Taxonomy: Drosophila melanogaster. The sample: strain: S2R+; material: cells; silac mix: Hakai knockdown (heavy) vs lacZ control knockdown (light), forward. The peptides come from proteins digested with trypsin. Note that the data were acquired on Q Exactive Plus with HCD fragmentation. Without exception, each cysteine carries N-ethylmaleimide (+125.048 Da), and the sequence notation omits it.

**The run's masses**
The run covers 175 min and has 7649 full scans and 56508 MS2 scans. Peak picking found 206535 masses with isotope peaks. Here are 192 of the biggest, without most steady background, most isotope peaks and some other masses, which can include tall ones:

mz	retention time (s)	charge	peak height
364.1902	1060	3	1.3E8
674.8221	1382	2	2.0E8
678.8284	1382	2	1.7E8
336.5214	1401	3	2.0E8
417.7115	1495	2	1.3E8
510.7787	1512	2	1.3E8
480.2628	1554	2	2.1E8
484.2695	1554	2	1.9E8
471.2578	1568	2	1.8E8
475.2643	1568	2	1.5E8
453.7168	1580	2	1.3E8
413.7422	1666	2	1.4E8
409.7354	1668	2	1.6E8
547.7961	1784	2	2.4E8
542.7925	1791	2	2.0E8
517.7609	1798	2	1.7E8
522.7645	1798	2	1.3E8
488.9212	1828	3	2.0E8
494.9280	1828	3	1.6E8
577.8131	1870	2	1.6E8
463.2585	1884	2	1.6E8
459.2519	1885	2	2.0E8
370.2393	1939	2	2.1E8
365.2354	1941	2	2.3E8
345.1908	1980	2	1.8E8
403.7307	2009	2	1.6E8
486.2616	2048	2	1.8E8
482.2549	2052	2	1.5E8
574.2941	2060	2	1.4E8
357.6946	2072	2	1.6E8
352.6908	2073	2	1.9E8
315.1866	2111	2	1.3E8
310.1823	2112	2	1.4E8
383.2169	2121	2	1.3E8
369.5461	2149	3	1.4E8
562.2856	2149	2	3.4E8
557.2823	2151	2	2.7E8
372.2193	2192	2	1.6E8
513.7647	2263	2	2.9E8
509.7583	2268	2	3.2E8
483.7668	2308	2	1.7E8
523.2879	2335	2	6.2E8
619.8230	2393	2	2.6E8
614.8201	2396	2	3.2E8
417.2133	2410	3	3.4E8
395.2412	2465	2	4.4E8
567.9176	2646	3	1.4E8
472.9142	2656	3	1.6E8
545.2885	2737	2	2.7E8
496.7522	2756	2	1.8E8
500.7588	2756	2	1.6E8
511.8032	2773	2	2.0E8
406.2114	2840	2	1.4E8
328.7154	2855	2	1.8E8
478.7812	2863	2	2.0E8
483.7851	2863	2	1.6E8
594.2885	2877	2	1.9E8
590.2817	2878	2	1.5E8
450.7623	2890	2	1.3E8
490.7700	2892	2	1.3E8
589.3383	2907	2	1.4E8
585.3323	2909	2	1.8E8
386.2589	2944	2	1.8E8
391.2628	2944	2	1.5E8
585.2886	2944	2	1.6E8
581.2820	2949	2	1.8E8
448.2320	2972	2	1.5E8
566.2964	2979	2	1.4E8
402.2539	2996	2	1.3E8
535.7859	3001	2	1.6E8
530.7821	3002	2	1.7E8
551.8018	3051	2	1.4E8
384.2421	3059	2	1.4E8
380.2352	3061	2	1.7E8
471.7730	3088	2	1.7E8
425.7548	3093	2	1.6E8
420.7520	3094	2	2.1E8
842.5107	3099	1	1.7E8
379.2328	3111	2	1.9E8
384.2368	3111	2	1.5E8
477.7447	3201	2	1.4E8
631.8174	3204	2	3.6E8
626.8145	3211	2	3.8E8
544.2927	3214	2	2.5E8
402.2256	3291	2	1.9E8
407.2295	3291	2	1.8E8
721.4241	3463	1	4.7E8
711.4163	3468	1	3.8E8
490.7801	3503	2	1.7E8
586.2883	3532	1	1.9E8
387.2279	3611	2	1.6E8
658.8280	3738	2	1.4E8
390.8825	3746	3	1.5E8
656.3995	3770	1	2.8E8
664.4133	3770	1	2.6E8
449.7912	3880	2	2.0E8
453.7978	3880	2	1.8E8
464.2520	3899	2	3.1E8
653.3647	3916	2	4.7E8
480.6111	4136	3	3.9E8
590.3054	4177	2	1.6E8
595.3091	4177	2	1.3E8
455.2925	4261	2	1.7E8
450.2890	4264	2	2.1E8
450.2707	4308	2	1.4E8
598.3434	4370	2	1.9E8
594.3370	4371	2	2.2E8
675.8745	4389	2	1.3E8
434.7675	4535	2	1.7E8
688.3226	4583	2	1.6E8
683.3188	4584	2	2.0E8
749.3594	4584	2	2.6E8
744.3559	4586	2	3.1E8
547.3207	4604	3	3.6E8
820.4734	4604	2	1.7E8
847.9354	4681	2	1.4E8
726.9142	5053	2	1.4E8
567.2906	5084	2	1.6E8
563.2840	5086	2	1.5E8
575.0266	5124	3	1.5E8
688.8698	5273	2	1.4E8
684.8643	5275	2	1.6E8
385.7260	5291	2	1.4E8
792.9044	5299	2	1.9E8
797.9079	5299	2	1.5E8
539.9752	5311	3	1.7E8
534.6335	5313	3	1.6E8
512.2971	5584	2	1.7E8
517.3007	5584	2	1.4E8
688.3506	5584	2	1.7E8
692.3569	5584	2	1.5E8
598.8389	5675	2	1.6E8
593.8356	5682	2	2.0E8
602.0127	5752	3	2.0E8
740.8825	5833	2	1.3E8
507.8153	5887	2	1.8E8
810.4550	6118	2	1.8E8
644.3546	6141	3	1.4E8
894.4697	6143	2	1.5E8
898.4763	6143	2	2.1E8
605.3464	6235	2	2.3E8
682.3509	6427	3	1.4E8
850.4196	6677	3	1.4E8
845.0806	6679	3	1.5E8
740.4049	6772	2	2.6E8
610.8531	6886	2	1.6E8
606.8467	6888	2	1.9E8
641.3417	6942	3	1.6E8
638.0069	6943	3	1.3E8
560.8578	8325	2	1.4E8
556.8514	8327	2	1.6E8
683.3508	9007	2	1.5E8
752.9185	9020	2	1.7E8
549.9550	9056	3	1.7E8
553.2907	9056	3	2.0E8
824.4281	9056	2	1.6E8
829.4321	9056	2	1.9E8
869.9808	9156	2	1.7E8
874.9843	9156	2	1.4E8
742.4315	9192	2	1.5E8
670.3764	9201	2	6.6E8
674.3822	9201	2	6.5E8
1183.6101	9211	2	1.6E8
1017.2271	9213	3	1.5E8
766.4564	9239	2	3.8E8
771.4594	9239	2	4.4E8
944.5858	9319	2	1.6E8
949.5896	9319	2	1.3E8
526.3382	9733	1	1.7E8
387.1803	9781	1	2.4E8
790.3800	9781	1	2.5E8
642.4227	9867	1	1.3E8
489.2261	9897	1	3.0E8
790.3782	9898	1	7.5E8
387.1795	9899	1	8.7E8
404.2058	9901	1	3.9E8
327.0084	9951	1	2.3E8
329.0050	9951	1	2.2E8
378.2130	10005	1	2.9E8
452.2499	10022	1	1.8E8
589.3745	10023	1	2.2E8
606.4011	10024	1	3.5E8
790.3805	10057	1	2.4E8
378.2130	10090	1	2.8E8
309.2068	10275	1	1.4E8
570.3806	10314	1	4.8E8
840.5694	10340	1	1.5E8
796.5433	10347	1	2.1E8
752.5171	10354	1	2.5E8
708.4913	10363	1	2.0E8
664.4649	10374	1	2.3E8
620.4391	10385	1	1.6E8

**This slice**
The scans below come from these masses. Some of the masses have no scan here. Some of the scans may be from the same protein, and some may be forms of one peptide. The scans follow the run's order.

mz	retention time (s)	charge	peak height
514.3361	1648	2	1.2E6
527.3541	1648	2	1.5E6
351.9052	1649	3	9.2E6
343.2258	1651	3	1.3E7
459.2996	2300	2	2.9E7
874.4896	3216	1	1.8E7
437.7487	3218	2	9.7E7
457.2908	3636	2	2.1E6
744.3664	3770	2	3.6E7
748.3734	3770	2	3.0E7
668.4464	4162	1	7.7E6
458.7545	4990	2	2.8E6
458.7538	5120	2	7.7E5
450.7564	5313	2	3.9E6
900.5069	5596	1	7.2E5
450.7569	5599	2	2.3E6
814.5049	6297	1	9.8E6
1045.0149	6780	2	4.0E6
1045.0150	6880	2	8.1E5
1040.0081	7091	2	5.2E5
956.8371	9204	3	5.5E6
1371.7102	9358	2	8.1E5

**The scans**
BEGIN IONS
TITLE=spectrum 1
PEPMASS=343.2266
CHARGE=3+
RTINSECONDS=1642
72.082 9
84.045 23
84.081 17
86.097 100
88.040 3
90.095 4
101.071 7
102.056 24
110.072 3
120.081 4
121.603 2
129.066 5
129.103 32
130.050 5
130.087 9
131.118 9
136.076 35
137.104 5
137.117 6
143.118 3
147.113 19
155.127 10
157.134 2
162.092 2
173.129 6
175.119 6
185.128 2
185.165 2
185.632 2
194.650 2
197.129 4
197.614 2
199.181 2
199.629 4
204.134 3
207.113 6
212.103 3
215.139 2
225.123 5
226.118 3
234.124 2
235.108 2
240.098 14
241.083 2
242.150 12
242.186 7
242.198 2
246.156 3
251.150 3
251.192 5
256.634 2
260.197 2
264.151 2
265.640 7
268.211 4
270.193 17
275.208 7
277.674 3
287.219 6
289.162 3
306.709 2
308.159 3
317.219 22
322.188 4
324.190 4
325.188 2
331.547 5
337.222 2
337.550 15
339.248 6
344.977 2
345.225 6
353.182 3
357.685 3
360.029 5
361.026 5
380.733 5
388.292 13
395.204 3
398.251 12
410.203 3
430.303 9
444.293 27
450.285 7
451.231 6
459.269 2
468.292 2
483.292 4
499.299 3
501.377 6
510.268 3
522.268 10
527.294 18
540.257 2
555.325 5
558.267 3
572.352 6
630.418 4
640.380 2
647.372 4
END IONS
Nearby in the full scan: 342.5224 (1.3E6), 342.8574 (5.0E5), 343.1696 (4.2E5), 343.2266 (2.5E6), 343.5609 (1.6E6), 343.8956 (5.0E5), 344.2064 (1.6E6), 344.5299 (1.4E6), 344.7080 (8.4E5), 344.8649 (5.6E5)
Peak annotations: {"y1 +K": 147.113, "y2 +K": 275.208, "y3 +L": 388.292, "y3²⁺": 194.650, "y4 +L": 501.377, "y4²⁺": 251.192, "y5 +E": 630.418, "b2 +RL": 270.193, "b3 +Q": 398.251, "b3²⁺": 199.629, "b4 +E": 527.294, "b4²⁺": 264.151, "b5 +L": 640.380, "y1-H2O": 129.103, "y1-NH3": 130.087, "y5-H2O²⁺": 306.709, "b4-NH3": 510.268, "a2": 242.198, "a4": 499.299, "parent-H2O³⁺": 337.222, "parent-NH3³⁺": 337.550, "imm. E-H2O": 84.045, "imm. K-NH3": 84.081, "imm. L/I": 86.097, "imm. Q": 101.071, "imm. E": 102.056}
Match: RLQELLKK
Match probability: 0.99
Close rivals: none in contention
From: Dolichyl-diphosphooligosaccharide--protein glycosyltransferase subunit 2 (OstDelta, Q7K110)

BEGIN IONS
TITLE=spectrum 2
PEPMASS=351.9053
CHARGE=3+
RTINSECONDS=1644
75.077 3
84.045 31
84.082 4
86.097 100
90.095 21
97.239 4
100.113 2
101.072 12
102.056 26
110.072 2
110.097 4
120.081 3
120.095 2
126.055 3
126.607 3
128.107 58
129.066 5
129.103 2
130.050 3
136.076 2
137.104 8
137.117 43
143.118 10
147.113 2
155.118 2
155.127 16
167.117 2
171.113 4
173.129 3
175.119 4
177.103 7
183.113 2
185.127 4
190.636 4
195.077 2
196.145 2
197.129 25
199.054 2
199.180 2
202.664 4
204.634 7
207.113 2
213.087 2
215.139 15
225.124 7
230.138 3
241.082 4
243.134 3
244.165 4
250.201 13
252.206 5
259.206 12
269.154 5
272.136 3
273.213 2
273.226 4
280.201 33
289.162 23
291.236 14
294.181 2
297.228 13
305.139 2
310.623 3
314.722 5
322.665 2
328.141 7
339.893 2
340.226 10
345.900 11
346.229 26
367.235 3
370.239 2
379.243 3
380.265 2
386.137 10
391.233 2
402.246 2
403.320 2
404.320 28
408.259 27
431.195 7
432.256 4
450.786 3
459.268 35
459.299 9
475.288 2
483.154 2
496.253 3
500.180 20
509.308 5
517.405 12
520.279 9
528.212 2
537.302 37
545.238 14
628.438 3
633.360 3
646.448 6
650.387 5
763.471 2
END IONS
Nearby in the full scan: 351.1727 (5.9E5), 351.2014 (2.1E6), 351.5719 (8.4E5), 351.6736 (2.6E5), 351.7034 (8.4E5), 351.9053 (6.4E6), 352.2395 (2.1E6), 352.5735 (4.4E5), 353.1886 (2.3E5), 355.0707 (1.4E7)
Peak annotations: {"y1 +K(+8.01)": 155.127, "y2 +K(+8.01)": 291.236, "y3 +L": 404.320, "y3²⁺": 202.664, "y4 +L": 517.405, "y4²⁺": 259.206, "y5 +E": 646.448, "b2 +R(+10.01)L": 280.201, "b3 +Q": 408.259, "b3²⁺": 204.634, "b4 +E": 537.302, "b4²⁺": 269.154, "b5 +L": 650.387, "b6 +L": 763.471, "y1-H2O": 137.117, "y2-H2O": 273.226, "y5-H2O": 628.438, "y5-H2O²⁺": 314.722, "y6-NH3²⁺": 379.243, "b3-NH3": 391.233, "b4-NH3": 520.279, "b5-NH3": 633.360, "a2": 252.206, "a3": 380.265, "a4": 509.308, "parent-H2O³⁺": 345.900, "parent-NH3³⁺": 346.229, "imm. E-H2O": 84.045, "imm. L/I": 86.097, "imm. Q": 101.072, "imm. E": 102.056}
Match: R(+10.01)LQELLK(+8.01)K(+8.01)
Match probability: 0.99
Close rivals: none in contention
From: Dolichyl-diphosphooligosaccharide--protein glycosyltransferase subunit 2 (OstDelta, Q7K110)

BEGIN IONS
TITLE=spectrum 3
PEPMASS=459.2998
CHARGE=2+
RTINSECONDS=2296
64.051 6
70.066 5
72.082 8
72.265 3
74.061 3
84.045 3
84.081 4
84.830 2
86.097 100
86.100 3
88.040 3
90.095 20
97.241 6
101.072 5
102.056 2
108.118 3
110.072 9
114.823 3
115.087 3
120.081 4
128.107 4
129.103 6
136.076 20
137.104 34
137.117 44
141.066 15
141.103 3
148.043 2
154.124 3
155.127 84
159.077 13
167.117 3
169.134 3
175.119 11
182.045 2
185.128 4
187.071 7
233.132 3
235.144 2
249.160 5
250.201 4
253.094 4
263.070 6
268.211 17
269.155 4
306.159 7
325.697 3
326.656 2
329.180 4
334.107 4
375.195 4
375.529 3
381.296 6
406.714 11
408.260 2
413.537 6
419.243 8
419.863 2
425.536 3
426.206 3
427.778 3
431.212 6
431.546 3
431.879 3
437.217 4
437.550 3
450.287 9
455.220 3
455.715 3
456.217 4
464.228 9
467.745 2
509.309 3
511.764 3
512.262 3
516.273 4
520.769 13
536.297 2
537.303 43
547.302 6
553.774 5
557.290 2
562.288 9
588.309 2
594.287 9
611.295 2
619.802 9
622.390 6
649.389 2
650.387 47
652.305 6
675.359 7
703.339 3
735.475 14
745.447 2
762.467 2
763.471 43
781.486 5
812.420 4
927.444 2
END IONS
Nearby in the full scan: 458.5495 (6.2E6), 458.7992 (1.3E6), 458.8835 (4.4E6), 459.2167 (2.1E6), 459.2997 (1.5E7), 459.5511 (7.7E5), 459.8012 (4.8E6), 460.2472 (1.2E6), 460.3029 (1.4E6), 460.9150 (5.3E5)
Compared with scan 2, the neutral mass is about 136.11 Da lighter. The peaks in common include scan 2's b3, b4, b4²⁺, b5, b6 and y1. Moved by the same mass: that scan's y3 to 268.211 (y2 here), y4 to 381.296 (y3 here).
Peak annotations: {"y1 +K(+8.01)": 155.127, "y2 +L": 268.211, "y3 +L": 381.296, "b3 +R(+10.01)LQ": 408.260, "b4 +E": 537.303, "b4²⁺": 269.155, "b5 +L": 650.387, "b5²⁺": 325.697, "b6 +L": 763.471, "y1-H2O": 137.117, "y2-H2O": 250.201, "a4": 509.309, "a5": 622.390, "a6": 735.475, "imm. E-H2O": 84.045, "imm. L/I": 86.097, "imm. Q": 101.072, "imm. E": 102.056}
Match: R(+10.01)LQELLK(+8.01)
Match probability: 0.90
Close rivals: none in contention
From: Dolichyl-diphosphooligosaccharide--protein glycosyltransferase subunit 2 (OstDelta, Q7K110)

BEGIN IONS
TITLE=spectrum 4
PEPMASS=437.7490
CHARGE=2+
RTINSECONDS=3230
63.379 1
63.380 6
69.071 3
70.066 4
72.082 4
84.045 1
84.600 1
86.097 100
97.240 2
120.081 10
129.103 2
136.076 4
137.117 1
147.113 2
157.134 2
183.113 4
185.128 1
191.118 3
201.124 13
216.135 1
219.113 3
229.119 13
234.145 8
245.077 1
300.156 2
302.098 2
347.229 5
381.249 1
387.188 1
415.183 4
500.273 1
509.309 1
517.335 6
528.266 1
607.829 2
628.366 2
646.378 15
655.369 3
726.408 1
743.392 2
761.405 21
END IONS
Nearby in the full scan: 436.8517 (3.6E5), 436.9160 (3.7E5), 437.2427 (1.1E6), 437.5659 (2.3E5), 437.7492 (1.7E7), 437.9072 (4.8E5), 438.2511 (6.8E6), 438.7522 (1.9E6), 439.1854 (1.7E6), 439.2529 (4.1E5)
Peak annotations: {"y1 +K": 147.113, "y2 +S": 234.145, "y3 +L": 347.229, "y5 +GL": 517.335, "y6 +E": 646.378, "y7 +D": 761.405, "b2 +ID": 229.119, "b4 +EG": 415.183, "b5 +L": 528.266, "y1-H2O": 129.103, "y2-H2O": 216.135, "y6-H2O": 628.366, "y7-H2O": 743.392, "a2": 201.124, "a4": 387.188, "a5": 500.273, "internal-DE": 245.077, "internal-EGL": 300.156, "internal-DEG": 302.098, "imm. E-H2O": 84.045, "imm. L/I": 86.097}
Match: IDEGLLSK
Match probability: 0.99
Close rivals: none in contention
From: Dolichyl-diphosphooligosaccharide--protein glycosyltransferase subunit 2 (OstDelta, Q7K110)

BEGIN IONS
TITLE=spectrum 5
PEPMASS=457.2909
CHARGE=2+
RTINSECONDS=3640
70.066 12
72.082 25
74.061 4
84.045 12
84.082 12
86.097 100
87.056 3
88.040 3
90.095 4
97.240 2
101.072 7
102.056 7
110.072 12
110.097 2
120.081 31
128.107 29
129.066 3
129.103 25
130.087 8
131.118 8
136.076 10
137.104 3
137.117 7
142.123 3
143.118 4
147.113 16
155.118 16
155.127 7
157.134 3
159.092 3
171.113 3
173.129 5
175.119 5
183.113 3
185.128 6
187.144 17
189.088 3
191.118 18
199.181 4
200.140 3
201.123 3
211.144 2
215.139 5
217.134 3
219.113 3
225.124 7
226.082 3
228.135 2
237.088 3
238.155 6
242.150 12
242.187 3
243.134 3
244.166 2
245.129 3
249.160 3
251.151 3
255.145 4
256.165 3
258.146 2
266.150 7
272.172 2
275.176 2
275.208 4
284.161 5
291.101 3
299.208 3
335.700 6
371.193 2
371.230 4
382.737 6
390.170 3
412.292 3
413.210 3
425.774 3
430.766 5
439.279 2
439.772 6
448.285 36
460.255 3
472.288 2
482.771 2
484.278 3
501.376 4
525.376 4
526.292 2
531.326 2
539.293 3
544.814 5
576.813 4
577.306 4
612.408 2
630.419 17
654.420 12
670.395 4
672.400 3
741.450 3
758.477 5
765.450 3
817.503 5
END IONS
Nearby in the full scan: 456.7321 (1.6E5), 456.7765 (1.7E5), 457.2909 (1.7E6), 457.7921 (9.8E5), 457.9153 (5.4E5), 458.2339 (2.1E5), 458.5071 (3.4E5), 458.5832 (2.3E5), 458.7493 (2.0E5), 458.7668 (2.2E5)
Compared with scan 1, this peptide measures about 114.09 Da lighter. Shared peaks include scan 1's y1, y2, y4 and y5. Shifted by that mass: scan 1's b3 to 284.161 (b2 here), b5 to 526.292 (b4 here).
Peak annotations: {"y1 +K": 147.113, "y2 +K": 275.208, "y4 +LL": 501.376, "y5 +E": 630.419, "y6 +Q": 758.477, "b2 +(+42.01)-LQ": 284.161, "b4 +EL": 526.292, "y1-H2O": 129.103, "y1-NH3": 130.087, "y5-H2O": 612.408, "y6-NH3": 741.450, "y6-NH3²⁺": 371.230, "b2-H2O": 266.150, "a1": 128.107, "a2": 256.165, "parent-H2O²⁺": 448.285, "internal-QEL": 371.193, "internal-QELL": 484.278, "imm. E-H2O": 84.045, "imm. K-NH3": 84.082, "imm. L/I": 86.097, "imm. Q": 101.072, "imm. E": 102.056}
Match: (+42.01)-LQELLKK
Match probability: 0.75
Close rivals: none in contention
From: Dolichyl-diphosphooligosaccharide--protein glycosyltransferase subunit 2 (OstDelta, Q7K110), if the peptide is right

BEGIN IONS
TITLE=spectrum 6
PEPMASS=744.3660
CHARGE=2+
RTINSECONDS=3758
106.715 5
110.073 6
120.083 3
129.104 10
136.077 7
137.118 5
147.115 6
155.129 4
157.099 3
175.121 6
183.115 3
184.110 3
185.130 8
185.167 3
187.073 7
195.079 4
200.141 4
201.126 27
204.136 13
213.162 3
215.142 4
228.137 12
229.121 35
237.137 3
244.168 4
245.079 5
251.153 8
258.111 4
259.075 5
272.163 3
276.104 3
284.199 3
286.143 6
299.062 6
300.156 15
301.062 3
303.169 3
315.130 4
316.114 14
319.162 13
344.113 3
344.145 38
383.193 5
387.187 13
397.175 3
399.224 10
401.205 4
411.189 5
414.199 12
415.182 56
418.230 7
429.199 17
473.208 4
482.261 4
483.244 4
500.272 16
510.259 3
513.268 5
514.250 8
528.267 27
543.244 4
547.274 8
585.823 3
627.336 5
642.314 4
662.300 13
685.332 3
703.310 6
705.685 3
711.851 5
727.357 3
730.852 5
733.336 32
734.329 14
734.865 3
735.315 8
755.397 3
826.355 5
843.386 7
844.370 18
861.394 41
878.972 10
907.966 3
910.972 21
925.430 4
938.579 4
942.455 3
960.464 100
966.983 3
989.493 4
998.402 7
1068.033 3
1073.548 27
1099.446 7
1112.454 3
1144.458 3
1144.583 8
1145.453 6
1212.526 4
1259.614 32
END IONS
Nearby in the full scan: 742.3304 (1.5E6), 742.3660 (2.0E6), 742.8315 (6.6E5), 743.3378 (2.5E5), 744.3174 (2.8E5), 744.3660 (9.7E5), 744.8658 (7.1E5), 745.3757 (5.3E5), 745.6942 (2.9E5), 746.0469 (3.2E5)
Peak annotations: {"y1 +K": 147.115, "y2 +G": 204.136, "y3 +D": 319.162, "y4 +V": 418.230, "y5 +E": 547.274, "y6 +D": 662.300, "y7 +A": 733.336, "y8 +Q": 861.394, "y9 +V": 960.464, "y10 +I": 1073.548, "y11 +A": 1144.583, "y12 +D": 1259.614, "b2 +VE": 229.121, "b3 +D": 344.145, "b4 +A": 415.182, "b5 +I": 528.267, "b6 +V": 627.336, "b7 +Q": 755.397, "y1-H2O": 129.104, "y4-NH3": 401.205, "y8-H2O": 843.386, "y8-NH3": 844.370, "y9-H2O": 942.455, "b4-H2O": 397.175, "b5-H2O": 510.259, "a2": 201.126, "a4": 387.187, "a5": 500.272, "internal-AI": 185.130, "internal-IV-CO": 185.167, "internal-DA": 187.073, "internal-VQ-CO": 200.141, "internal-IV": 213.162, "internal-VQ": 228.137, "internal-ED": 245.079, "internal-AIV": 284.199, "internal-DAI": 300.156, "internal-QAD": 315.130, "internal-EDA": 316.114, "internal-DAIV": 399.224, "internal-VQAD": 414.199, "internal-EDAI": 429.199}
Match: VEDAIVQADEVDGK
Match probability: 0.99
Close rivals: none in contention
From: Dolichyl-diphosphooligosaccharide--protein glycosyltransferase subunit 2 (OstDelta, Q7K110)

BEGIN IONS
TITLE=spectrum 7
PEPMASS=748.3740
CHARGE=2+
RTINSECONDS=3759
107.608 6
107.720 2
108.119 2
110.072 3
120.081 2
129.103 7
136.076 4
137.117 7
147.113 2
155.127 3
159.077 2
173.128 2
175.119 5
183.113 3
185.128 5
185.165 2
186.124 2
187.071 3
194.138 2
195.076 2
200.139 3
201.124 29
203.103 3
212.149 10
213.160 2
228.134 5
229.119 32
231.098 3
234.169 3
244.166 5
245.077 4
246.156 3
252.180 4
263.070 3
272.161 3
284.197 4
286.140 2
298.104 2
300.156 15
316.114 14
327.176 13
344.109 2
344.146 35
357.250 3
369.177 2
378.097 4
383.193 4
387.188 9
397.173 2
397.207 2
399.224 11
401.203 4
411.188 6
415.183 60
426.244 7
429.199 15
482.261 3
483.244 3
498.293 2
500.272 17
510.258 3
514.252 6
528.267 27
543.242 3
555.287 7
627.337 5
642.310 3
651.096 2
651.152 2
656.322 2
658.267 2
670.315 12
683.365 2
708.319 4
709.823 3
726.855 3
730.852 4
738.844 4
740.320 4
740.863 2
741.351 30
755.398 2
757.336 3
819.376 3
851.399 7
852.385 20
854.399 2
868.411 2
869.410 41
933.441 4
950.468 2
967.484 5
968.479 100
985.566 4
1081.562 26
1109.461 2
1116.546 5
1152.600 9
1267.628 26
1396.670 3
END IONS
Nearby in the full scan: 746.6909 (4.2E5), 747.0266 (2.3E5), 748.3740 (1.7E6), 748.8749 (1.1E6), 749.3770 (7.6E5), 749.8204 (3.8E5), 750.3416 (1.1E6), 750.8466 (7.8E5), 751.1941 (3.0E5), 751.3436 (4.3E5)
Against scan 6, the neutral mass is about 8.02 Da heavier. Shared peaks include that scan's b2, b3, b4, b5, b6 and b7. Shifted by that mass: scan 6's y1 to 155.127, y2 to 212.149, y3 to 327.176, y4 to 426.244, y5 to 555.287.
Peak annotations: {"y1 +K(+8.01)": 155.127, "y2 +G": 212.149, "y3 +D": 327.176, "y4 +V": 426.244, "y5 +E": 555.287, "y6 +D": 670.315, "y7 +A": 741.351, "y8 +Q": 869.410, "y9 +V": 968.479, "y10 +I": 1081.562, "y11 +A": 1152.600, "y12 +D": 1267.628, "y13 +E": 1396.670, "b2 +VE": 229.119, "b3 +D": 344.146, "b4 +A": 415.183, "b5 +I": 528.267, "b6 +V": 627.337, "b7 +Q": 755.398, "y1-H2O": 137.117, "y2-H2O": 194.138, "y8-H2O": 851.399, "y8-NH3": 852.385, "y9-H2O": 950.468, "b4-H2O": 397.173, "b5-H2O": 510.258, "a2": 201.124, "a4": 387.188, "a5": 500.272, "internal-DA-CO": 159.077, "internal-AI": 185.128, "internal-IV-CO": 185.165, "internal-DA": 187.071, "internal-VQ-CO": 200.139, "internal-IV": 213.160, "internal-VQ": 228.134, "internal-ED": 245.077, "internal-AIV": 284.197, "internal-EDA-H2O": 298.104, "internal-DAI": 300.156, "internal-EDA": 316.114, "internal-DAIV": 399.224, "internal-EDAI": 429.199}
Match: VEDAIVQADEVDGK(+8.01)
Match probability: 0.99
Close rivals: none in contention
From: Dolichyl-diphosphooligosaccharide--protein glycosyltransferase subunit 2 (OstDelta, Q7K110)

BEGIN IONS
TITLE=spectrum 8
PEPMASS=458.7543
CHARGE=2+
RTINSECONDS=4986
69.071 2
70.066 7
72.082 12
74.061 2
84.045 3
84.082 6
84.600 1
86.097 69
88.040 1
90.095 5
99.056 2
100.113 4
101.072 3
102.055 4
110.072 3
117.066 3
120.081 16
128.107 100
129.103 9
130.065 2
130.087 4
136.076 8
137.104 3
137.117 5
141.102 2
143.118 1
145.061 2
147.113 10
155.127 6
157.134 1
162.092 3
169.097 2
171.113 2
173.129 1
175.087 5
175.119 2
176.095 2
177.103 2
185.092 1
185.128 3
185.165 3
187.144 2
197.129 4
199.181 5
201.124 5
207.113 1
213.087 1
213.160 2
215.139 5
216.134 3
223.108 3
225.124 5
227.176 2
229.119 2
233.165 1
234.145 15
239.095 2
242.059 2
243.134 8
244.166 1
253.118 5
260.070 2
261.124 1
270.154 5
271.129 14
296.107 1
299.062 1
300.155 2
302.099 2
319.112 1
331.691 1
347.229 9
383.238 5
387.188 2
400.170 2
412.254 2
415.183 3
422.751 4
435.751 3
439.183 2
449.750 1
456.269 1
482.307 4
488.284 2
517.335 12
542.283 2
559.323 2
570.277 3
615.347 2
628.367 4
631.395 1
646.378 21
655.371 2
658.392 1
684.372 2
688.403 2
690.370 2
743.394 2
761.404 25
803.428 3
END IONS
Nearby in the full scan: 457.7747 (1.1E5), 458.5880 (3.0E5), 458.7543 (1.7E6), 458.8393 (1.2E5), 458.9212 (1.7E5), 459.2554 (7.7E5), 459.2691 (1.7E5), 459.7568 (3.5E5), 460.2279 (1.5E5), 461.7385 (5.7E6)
Compared with scan 4, the neutral mass is about 42.01 Da heavier. The peaks in common include scan 4's y1, y2, y3, y5, y6 and y7. Shifted by that mass: that scan's b2 to 271.129, b5 to 570.277.
Peak annotations: {"y1 +K": 147.113, "y2 +S": 234.145, "y3 +L": 347.229, "y5 +GL": 517.335, "y6 +E": 646.378, "y7 +D": 761.404, "b2 +(+42.01)-ID": 271.129, "b3 +E": 400.170, "b5 +GL": 570.277, "y1-H2O": 129.103, "y1-NH3": 130.087, "y2-H2O": 216.134, "y6-H2O": 628.367, "y7-H2O": 743.394, "b2-H2O": 253.118, "b4-H2O": 439.183, "a1": 128.107, "a2": 243.134, "a5": 542.283, "parent-H2O²⁺": 449.750, "internal-GL-CO": 143.118, "internal-GL": 171.113, "internal-LS-CO": 173.129, "internal-LL-CO": 199.181, "internal-LS": 201.124, "internal-LL": 227.176, "internal-EGL": 300.155, "internal-DEG": 302.099, "internal-DEGL": 415.183, "imm. E-H2O": 84.045, "imm. K-NH3": 84.082, "imm. L/I": 86.097, "imm. D": 88.040, "imm. E": 102.055}
Match: (+42.01)-IDEGLLSK
Match probability: 0.80
Close rivals: none in contention
From: Dolichyl-diphosphooligosaccharide--protein glycosyltransferase subunit 2 (OstDelta, Q7K110), if the peptide is right

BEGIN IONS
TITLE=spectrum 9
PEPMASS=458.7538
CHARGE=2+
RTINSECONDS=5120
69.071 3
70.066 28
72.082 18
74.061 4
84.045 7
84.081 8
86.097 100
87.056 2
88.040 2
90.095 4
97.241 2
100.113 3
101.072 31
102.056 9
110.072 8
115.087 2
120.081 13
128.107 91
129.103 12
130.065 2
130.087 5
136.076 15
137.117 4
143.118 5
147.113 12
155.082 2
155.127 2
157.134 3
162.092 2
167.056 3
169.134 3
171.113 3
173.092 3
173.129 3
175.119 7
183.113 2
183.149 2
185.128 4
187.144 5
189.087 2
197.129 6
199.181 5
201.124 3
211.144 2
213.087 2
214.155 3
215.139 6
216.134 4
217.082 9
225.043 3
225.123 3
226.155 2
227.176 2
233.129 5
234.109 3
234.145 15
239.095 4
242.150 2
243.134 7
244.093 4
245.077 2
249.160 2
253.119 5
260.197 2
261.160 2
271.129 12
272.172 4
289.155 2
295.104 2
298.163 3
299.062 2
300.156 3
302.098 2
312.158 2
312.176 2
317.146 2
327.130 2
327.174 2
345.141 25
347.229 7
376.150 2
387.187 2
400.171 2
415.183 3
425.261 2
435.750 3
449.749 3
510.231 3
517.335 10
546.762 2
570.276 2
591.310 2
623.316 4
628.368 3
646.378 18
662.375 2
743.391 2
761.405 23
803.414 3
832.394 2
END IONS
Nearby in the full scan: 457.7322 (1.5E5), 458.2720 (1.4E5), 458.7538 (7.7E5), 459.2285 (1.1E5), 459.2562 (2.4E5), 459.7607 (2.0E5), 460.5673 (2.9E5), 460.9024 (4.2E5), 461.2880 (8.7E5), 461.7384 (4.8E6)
Against scan 4, this peptide measures about 42.01 Da heavier. Recurring here: scan 4's y1, y2, y3, y5, y6 and y7. Moved by the same mass: scan 4's b2 to 271.129, b5 to 570.276.
Peak annotations: {"y1 +K": 147.113, "y2 +S": 234.145, "y3 +L": 347.229, "y5 +GL": 517.335, "y6 +E": 646.378, "y7 +D": 761.405, "b2 +(+42.01)-ID": 271.129, "b3 +E": 400.171, "b5 +GL": 570.276, "y1-H2O": 129.103, "y1-NH3": 130.087, "y2-H2O": 216.134, "y6-H2O": 628.368, "y7-H2O": 743.391, "b2-H2O": 253.119, "a1": 128.107, "a2": 243.134, "parent-H2O²⁺": 449.749, "internal-GL-CO": 143.118, "internal-GL": 171.113, "internal-LS-CO": 173.129, "internal-LS-H2O": 183.113, "internal-LL-CO": 199.181, "internal-LS": 201.124, "internal-DE-CO": 217.082, "internal-LL": 227.176, "internal-DE": 245.077, "internal-EGL": 300.156, "internal-DEG": 302.098, "internal-DEGL": 415.183, "imm. E-H2O": 84.045, "imm. K-NH3": 84.081, "imm. L/I": 86.097, "imm. D": 88.040, "imm. E": 102.056}
Match: (+42.01)-IDEGLLSK
Match probability: 0.80
Close rivals: none in contention
From: Dolichyl-diphosphooligosaccharide--protein glycosyltransferase subunit 2 (OstDelta, Q7K110), if the peptide is right

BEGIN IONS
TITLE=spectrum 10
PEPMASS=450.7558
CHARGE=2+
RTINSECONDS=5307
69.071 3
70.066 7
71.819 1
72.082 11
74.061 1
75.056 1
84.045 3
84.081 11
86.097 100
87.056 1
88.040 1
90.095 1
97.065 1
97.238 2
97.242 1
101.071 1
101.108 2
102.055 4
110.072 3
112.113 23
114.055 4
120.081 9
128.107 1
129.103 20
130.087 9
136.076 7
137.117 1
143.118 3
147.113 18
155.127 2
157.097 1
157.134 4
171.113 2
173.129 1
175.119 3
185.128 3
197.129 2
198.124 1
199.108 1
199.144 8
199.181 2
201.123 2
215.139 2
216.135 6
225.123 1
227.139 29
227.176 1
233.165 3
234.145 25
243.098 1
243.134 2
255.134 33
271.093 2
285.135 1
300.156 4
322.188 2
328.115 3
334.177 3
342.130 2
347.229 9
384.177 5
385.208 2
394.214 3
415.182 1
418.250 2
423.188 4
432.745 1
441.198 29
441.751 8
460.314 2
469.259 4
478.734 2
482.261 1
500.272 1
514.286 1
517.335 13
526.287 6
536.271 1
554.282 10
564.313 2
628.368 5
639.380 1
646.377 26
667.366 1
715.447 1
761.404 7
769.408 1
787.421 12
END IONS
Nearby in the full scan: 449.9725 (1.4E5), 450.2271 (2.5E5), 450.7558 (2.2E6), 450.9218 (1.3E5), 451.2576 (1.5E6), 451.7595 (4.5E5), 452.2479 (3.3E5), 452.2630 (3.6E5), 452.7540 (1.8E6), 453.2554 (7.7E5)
Compared with scan 4, this peptide measures about 26.01 Da heavier. The peaks in common include scan 4's y1, y2, y3, y5, y6 and y7. Shifted by that mass: that scan's b2 to 255.134, b4 to 441.198, b5 to 554.282.
Peak annotations: {"y1 +K": 147.113, "y2 +S": 234.145, "y3 +L": 347.229, "y4 +L": 460.314, "y5 +G": 517.335, "y6 +E": 646.377, "y7 +D": 761.404, "b2 +(+26.02)-ID": 255.134, "b3 +E": 384.177, "b4 +G": 441.198, "b5 +L": 554.282, "b6 +L": 667.366, "y1-H2O": 129.103, "y1-NH3": 130.087, "y2-H2O": 216.135, "y6-H2O": 628.368, "b4-H2O": 423.188, "b5-H2O": 536.271, "a1": 112.113, "a2": 227.139, "a5": 526.287, "parent-H2O²⁺": 441.751, "internal-GL-CO": 143.118, "internal-GL": 171.113, "internal-LS-CO": 173.129, "internal-LL-CO": 199.181, "internal-LS": 201.123, "internal-LL": 227.176, "internal-EGL": 300.156, "internal-DEGL": 415.182, "imm. E-H2O": 84.045, "imm. K-NH3": 84.081, "imm. L/I": 86.097, "imm. D": 88.040, "imm. K": 101.108, "imm. E": 102.055}
Match: (+26.02)-IDEGLLSK
Match probability: 0.65
Close rivals: none in contention
From: Dolichyl-diphosphooligosaccharide--protein glycosyltransferase subunit 2 (OstDelta, Q7K110), if the peptide is right

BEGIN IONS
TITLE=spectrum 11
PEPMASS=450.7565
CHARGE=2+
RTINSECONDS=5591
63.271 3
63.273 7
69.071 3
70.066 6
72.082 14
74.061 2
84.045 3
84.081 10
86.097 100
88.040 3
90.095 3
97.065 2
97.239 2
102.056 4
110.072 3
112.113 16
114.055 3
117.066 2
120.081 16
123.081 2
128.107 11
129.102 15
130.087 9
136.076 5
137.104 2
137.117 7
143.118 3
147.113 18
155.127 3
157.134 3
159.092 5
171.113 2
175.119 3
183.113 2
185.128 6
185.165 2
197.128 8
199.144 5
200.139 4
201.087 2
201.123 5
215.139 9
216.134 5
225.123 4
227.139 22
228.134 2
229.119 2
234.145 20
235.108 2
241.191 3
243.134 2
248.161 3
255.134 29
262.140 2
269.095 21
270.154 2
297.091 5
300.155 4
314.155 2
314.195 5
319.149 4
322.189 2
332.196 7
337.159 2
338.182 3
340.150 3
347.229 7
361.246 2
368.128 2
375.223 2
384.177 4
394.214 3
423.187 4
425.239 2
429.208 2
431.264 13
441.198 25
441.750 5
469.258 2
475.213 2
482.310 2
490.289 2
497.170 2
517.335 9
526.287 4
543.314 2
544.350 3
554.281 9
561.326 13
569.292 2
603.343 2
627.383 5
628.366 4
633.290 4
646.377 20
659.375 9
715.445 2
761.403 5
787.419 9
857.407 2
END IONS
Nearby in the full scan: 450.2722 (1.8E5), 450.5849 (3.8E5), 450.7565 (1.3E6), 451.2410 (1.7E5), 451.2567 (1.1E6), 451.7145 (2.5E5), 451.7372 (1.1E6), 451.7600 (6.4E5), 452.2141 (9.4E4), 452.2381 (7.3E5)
Compared with scan 4, this peptide measures about 26.01 Da heavier. Recurring here: that scan's y1, y2, y3, y5, y6 and y7. Moved by the same mass: scan 4's b2 to 255.134, b4 to 441.198, b5 to 554.281.
Peak annotations: {"y1 +K": 147.113, "y2 +S": 234.145, "y3 +L": 347.229, "y5 +GL": 517.335, "y6 +E": 646.377, "y7 +D": 761.403, "b2 +(+26.02)-ID": 255.134, "b3 +E": 384.177, "b4 +G": 441.198, "b5 +L": 554.281, "y1-H2O": 129.102, "y1-NH3": 130.087, "y2-H2O": 216.134, "y6-H2O": 628.366, "b4-H2O": 423.187, "a1": 112.113, "a2": 227.139, "a5": 526.287, "parent-H2O²⁺": 441.750, "internal-GL-CO": 143.118, "internal-GL": 171.113, "internal-LS-H2O": 183.113, "internal-LS": 201.123, "internal-EGL": 300.155, "imm. E-H2O": 84.045, "imm. K-NH3": 84.081, "imm. L/I": 86.097, "imm. D": 88.040, "imm. E": 102.056}
Match: (+26.02)-IDEGLLSK
Match probability: 0.85
Close rivals: none in contention
From: Dolichyl-diphosphooligosaccharide--protein glycosyltransferase subunit 2 (OstDelta, Q7K110)

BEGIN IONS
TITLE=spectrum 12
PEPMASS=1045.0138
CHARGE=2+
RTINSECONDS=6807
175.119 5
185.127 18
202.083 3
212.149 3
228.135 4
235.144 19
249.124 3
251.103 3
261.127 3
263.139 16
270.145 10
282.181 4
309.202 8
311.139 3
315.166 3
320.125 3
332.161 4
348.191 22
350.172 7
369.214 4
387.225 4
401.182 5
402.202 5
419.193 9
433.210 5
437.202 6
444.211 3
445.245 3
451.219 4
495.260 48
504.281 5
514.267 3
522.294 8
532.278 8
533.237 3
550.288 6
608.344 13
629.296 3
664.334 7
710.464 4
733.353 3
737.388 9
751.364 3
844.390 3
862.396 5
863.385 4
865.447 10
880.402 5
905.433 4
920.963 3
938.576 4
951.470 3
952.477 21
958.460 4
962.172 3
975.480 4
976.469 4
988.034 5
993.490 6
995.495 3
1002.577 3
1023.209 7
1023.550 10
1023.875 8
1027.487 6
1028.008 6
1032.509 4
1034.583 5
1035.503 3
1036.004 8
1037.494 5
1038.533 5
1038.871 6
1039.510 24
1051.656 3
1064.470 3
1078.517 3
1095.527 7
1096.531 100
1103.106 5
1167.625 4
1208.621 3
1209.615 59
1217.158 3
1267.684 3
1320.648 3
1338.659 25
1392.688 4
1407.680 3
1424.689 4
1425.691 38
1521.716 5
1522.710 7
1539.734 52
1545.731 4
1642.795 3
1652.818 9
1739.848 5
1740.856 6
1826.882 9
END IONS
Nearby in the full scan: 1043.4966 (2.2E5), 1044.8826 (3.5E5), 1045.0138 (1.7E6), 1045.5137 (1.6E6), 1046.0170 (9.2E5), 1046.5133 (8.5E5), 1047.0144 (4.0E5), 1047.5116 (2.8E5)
Peak annotations: {"y1 +R(+10.01)": 185.127, "y2 +Y": 348.191, "y3 +F": 495.260, "y4 +I": 608.344, "y5 +E": 737.388, "y6 +Q": 865.447, "y7 +S": 952.477, "y8 +S": 1039.510, "y9 +G": 1096.531, "y10 +L": 1209.615, "y11 +E": 1338.659, "y12 +S": 1425.691, "y13 +N": 1539.734, "y14 +L": 1652.818, "y15 +S": 1739.848, "y16 +S": 1826.882, "b2 +VY": 263.139, "b3 +S": 350.172, "b4 +S": 437.202, "b5 +L": 550.288, "b6 +N": 664.334, "b7 +S": 751.364, "b8 +E": 880.402, "b9 +L": 993.490, "y9-H2O": 1078.517, "y11-H2O": 1320.648, "y12-H2O": 1407.680, "y13-H2O": 1521.716, "y13-NH3": 1522.710, "y16-NH3²⁺": 905.433, "b3-H2O": 332.161, "b4-H2O": 419.193, "b5-H2O": 532.278, "b7-H2O": 733.353, "b8-H2O": 862.396, "b8-NH3": 863.385, "b9-H2O": 975.480, "b9-NH3": 976.469, "b10-H2O": 1032.509, "a2": 235.144, "a5": 522.294, "parent-H2O²⁺": 1036.004, "internal-NS": 202.083, "internal-LN": 228.135, "internal-YS": 251.103, "internal-FY": 311.139, "internal-SLN": 315.166, "internal-SSLN": 402.202, "internal-LNSE": 444.211, "internal-YSSL": 451.219, "y15 13C": 1740.856}
Match: VYSSLNSELGSSQEIFYR(+10.01)
Match probability: 0.99
Close rivals: none in contention
From: Dolichyl-diphosphooligosaccharide--protein glycosyltransferase subunit 2 (OstDelta, Q7K110)

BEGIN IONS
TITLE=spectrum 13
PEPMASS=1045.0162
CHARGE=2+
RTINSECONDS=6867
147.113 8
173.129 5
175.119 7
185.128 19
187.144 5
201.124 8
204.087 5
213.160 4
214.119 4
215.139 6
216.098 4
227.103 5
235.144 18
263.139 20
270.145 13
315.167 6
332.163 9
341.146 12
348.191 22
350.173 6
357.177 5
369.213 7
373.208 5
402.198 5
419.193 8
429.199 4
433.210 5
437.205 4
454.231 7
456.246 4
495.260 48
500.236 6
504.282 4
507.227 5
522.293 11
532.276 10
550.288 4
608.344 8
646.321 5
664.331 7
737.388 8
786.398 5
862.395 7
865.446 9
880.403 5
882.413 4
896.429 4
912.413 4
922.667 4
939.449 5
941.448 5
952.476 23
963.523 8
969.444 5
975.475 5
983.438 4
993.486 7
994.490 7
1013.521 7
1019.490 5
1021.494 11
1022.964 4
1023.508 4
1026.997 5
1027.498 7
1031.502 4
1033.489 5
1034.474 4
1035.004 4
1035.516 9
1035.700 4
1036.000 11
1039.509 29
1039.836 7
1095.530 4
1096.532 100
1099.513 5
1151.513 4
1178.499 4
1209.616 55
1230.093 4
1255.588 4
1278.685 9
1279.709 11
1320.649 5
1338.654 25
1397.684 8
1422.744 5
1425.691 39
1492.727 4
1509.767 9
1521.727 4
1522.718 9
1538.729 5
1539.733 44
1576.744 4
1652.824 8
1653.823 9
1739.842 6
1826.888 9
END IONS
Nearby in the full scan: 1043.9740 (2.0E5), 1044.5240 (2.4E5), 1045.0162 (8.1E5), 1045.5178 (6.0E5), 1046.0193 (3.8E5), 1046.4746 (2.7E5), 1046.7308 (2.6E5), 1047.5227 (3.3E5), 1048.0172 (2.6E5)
Same precursor as scan 12. Recurring here: scan 12's y9, y10, y11, y12, y13, y14, y15 and y16.
Peak annotations: {"y1 +R(+10.01)": 185.128, "y2 +Y": 348.191, "y3 +F": 495.260, "y4 +I": 608.344, "y5 +E": 737.388, "y6 +Q": 865.446, "y7 +S": 952.476, "y8 +S": 1039.509, "y9 +G": 1096.532, "y10 +L": 1209.616, "y11 +E": 1338.654, "y12 +S": 1425.691, "y13 +N": 1539.733, "y14 +L": 1652.824, "y15 +S": 1739.842, "y16 +S": 1826.888, "b2 +VY": 263.139, "b3 +S": 350.173, "b4 +S": 437.205, "b5 +L": 550.288, "b6 +N": 664.331, "b8 +SE": 880.403, "b9 +L": 993.486, "y8-H2O": 1021.494, "y11-H2O": 1320.649, "y13-H2O": 1521.727, "y13-NH3": 1522.718, "b3-H2O": 332.163, "b4-H2O": 419.193, "b5-H2O": 532.276, "b6-H2O": 646.321, "b8-H2O": 862.395, "b9-H2O": 975.475, "b10-NH3": 1033.489, "b15-H2O": 1576.744, "a2": 235.144, "a5": 522.293, "parent-H2O²⁺": 1036.000, "internal-SL-CO": 173.129, "internal-SL": 201.124, "internal-SQ": 216.098, "internal-SLN": 315.167, "internal-SSLN": 402.198, "b9 13C": 994.490, "y14 13C": 1653.823}
Match: VYSSLNSELGSSQEIFYR(+10.01)
Match probability: 0.99
Close rivals: none in contention
From: Dolichyl-diphosphooligosaccharide--protein glycosyltransferase subunit 2 (OstDelta, Q7K110)

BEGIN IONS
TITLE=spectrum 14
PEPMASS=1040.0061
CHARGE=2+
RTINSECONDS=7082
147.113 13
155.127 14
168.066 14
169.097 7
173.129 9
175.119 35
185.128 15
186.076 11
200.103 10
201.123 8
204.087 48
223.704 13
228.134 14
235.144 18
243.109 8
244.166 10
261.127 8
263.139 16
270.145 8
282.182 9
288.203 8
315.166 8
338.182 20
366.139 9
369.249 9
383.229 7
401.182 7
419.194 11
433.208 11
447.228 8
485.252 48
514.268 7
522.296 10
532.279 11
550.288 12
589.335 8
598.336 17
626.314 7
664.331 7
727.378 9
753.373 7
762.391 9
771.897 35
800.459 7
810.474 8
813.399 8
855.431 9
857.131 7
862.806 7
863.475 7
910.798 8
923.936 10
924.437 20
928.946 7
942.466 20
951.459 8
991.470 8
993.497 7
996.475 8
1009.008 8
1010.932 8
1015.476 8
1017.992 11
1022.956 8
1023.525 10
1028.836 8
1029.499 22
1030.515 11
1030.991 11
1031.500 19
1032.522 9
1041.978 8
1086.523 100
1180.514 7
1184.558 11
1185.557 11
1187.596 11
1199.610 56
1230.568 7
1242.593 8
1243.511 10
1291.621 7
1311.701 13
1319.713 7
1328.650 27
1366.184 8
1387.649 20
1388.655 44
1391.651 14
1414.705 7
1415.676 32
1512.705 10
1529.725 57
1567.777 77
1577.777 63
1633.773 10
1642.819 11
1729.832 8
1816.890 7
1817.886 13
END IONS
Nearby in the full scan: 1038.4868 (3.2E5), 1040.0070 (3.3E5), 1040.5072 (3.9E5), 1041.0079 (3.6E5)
Compared with scan 12, the neutral mass is about 10.02 Da lighter. The peaks in common include scan 12's b2, b5, b6 and b9. Shifted by that mass: scan 12's y2 to 338.182, y3 to 485.252, y4 to 598.336, y5 to 727.378, y6 to 855.431.
Peak annotations: {"y1 +R": 175.119, "y2 +Y": 338.182, "y3 +F": 485.252, "y4 +I": 598.336, "y5 +E": 727.378, "y6 +Q": 855.431, "y7 +S": 942.466, "y8 +S": 1029.499, "y9 +G": 1086.523, "y10 +L": 1199.610, "y11 +E": 1328.650, "y12 +S": 1415.676, "y13 +N": 1529.725, "y14 +L": 1642.819, "y15 +S": 1729.832, "y16 +S": 1816.890, "b2 +VY": 263.139, "b5 +SSL": 550.288, "b6 +N": 664.331, "b9 +SEL": 993.497, "y13-NH3": 1512.705, "y14-NH3²⁺": 813.399, "b4-H2O": 419.194, "b5-H2O": 532.279, "a2": 235.144, "a5": 522.296, "parent-H2O²⁺": 1030.991, "parent-NH3²⁺": 1031.500, "internal-SLN": 315.166, "y16 13C": 1817.886}
Match: VYSSLNSELGSSQEIFYR
Match probability: 0.99
Close rivals: none in contention
From: Dolichyl-diphosphooligosaccharide--protein glycosyltransferase subunit 2 (OstDelta, Q7K110)

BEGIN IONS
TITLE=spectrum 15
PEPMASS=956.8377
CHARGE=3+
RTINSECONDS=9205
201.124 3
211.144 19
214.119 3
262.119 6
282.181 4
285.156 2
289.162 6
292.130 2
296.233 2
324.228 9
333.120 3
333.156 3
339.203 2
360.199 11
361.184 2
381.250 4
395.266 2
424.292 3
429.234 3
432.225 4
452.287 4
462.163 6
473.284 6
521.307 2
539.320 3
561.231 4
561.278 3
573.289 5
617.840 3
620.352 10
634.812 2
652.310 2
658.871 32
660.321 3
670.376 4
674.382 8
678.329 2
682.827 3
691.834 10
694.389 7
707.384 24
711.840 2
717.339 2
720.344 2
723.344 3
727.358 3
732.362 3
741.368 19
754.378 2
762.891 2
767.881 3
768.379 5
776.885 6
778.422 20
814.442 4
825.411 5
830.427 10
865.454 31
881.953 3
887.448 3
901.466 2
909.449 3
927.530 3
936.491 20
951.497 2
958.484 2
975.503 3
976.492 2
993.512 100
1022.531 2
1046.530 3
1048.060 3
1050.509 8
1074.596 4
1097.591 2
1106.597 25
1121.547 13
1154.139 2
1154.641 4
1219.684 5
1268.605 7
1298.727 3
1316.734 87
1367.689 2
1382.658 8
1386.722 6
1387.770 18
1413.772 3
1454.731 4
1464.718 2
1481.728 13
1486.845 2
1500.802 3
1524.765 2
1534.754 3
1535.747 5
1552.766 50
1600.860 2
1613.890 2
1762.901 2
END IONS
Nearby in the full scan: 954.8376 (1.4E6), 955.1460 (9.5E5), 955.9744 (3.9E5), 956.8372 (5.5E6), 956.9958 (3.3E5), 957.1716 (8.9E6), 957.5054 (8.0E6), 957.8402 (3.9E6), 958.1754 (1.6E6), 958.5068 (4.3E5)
Peak annotations: {"y2 +NR": 289.162, "y3 +A": 360.199, "y4 +I": 473.284, "y5 +F": 620.352, "y6 +S": 707.384, "y7 +A": 778.422, "y8 +S": 865.454, "y9 +A": 936.491, "y10 +G": 993.512, "y11 +L": 1106.597, "y12 +L": 1219.684, "y13 +P": 1316.734, "y13²⁺": 658.871, "y14 +A": 1387.770, "y14²⁺": 694.389, "y15 +V": 1486.845, "b5": 573.289, "b6 +S": 660.321, "b7 +G": 717.339, "b8 +L": 830.427, "b9 +G": 887.448, "b10 +Y": 1050.509, "b11 +A": 1121.547, "b11²⁺": 561.278, "b12²⁺ +F": 634.812, "b13 +N": 1382.658, "b13²⁺": 691.834, "b14 +V": 1481.728, "b14²⁺": 741.368, "b15 +A": 1552.766, "b15²⁺": 776.885, "b16²⁺ +P": 825.411, "b17 +L": 1762.901, "b17²⁺": 881.953, "y10-H2O": 975.503, "y10-NH3": 976.492, "y13-H2O": 1298.727, "b13-H2O²⁺": 682.827, "b14-H2O²⁺": 732.362, "b15-H2O": 1534.754, "b15-NH3": 1535.747, "b15-H2O²⁺": 767.881, "b15-NH3²⁺": 768.379, "a15": 1524.765, "internal-LS": 201.124, "internal-PL": 211.144, "internal-NV": 214.119, "internal-FN": 262.119, "internal-APL": 282.181, "internal-NVA": 285.156, "internal-GYA": 292.130, "internal-PLL": 324.228, "internal-AFN": 333.156, "internal-FNV": 361.184, "internal-VAPL": 381.250, "internal-APLL": 395.266, "internal-AFNV": 432.225, "internal-PLLGA": 452.287, "internal-PLLGAS": 539.320}
Match: KDDTLSGLGYAFNVAPLLGASASFIANR
Match probability: 0.99
Close rivals: none in contention
From: Dolichyl-diphosphooligosaccharide--protein glycosyltransferase subunit 2 (OstDelta, Q7K110)

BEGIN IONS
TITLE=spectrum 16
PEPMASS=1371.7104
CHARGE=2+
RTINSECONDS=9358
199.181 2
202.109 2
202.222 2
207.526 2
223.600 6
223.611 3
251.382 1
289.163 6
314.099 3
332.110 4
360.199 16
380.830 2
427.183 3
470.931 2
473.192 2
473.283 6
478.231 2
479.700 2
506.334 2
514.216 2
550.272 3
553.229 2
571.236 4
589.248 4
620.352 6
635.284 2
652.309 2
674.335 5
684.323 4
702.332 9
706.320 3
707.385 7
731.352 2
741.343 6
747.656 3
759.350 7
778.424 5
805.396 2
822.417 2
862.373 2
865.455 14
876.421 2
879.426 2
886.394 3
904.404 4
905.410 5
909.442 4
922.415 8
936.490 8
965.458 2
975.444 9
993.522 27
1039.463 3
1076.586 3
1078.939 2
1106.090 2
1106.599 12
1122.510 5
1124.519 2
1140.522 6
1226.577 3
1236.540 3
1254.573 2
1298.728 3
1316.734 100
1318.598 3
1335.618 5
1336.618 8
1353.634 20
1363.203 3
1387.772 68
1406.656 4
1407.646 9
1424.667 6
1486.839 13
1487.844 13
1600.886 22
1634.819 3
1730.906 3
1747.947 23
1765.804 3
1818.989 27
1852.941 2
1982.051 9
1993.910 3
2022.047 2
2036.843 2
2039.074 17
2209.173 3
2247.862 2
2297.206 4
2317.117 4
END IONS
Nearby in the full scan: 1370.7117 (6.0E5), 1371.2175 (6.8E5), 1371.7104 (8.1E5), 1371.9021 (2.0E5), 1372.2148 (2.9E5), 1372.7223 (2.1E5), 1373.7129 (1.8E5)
Peak annotations: {"y2 +NR": 289.163, "y3 +A": 360.199, "y4 +I": 473.283, "y5 +F": 620.352, "y6 +S": 707.385, "y7 +A": 778.424, "y8 +S": 865.455, "y9 +A": 936.490, "y10 +G": 993.522, "y11 +L": 1106.599, "y13 +PL": 1316.734, "y14 +A": 1387.772, "y15 +V": 1486.839, "y16 +N": 1600.886, "y17 +F": 1747.947, "y18 +A": 1818.989, "y19 +Y": 1982.051, "y20 +G": 2039.074, "y21²⁺ +L": 1076.586, "y22 +G": 2209.173, "b3 +DDT": 332.110, "b6 +LSG": 589.248, "b7 +L": 702.332, "b8 +G": 759.350, "b9 +Y": 922.415, "b11 +AF": 1140.522, "b12 +N": 1254.573, "b13 +V": 1353.634, "b14 +A": 1424.667, "b16 +PL": 1634.819, "y13-H2O": 1298.728, "y20-NH3": 2022.047, "b3-H2O": 314.099, "b4-H2O": 427.183, "b5-H2O": 514.216, "b6-H2O": 571.236, "b7-H2O": 684.323, "b8-H2O": 741.343, "b9-H2O": 904.404, "b10-H2O": 975.444, "b11-H2O": 1122.510, "b13-H2O": 1335.618, "b13-NH3": 1336.618, "b14-H2O": 1406.656, "b14-NH3": 1407.646, "a7": 674.335, "a12": 1226.577, "b9-H2O 13C": 905.410, "y15 13C": 1487.844}
Match: DDTLSGLGYAFNVAPLLGASASFIANR selected as M+2
Match probability: 0.99
Close rivals: none in contention
From: Dolichyl-diphosphooligosaccharide--protein glycosyltransferase subunit 2 (OstDelta, Q7K110)

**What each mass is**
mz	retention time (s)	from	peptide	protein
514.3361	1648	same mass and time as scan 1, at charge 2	RLQELLKK	OstDelta
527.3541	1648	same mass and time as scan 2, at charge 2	R(+10.01)LQELLK(+8.01)K(+8.01)	OstDelta
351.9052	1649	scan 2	R(+10.01)LQELLK(+8.01)K(+8.01)	OstDelta
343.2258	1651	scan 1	RLQELLKK	OstDelta
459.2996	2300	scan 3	R(+10.01)LQELLK(+8.01)	OstDelta
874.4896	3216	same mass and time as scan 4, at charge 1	IDEGLLSK	OstDelta
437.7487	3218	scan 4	IDEGLLSK	OstDelta
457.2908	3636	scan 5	(+42.01)-LQELLKK (uncertain)	OstDelta, if the peptide is right
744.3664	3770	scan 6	VEDAIVQADEVDGK	OstDelta
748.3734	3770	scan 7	VEDAIVQADEVDGK(+8.01)	OstDelta
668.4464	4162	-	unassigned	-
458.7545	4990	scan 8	(+42.01)-IDEGLLSK (uncertain)	OstDelta, if the peptide is right
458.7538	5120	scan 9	(+42.01)-IDEGLLSK (uncertain)	OstDelta, if the peptide is right
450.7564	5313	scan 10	(+26.02)-IDEGLLSK (uncertain)	OstDelta, if the peptide is right
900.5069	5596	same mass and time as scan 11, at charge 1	(+26.02)-IDEGLLSK	OstDelta
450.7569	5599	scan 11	(+26.02)-IDEGLLSK	OstDelta
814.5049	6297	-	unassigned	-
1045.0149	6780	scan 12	VYSSLNSELGSSQEIFYR(+10.01)	OstDelta
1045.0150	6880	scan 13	VYSSLNSELGSSQEIFYR(+10.01)	OstDelta
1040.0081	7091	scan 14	VYSSLNSELGSSQEIFYR	OstDelta
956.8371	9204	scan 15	KDDTLSGLGYAFNVAPLLGASASFIANR	OstDelta
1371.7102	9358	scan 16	DDTLSGLGYAFNVAPLLGASASFIANR selected as M+2	OstDelta

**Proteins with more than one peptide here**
- Scans 1, 2, 3, 4, 6, 7, 11, 12, 13, 14, 15 and 16: 7 peptides of Dolichyl-diphosphooligosaccharide--protein glycosyltransferase subunit 2 (OstDelta, Q7K110). These scans cover residues 105-130 and 152-200 of its 634 residues. Scans 5, 8, 9 and 10 may belong here too.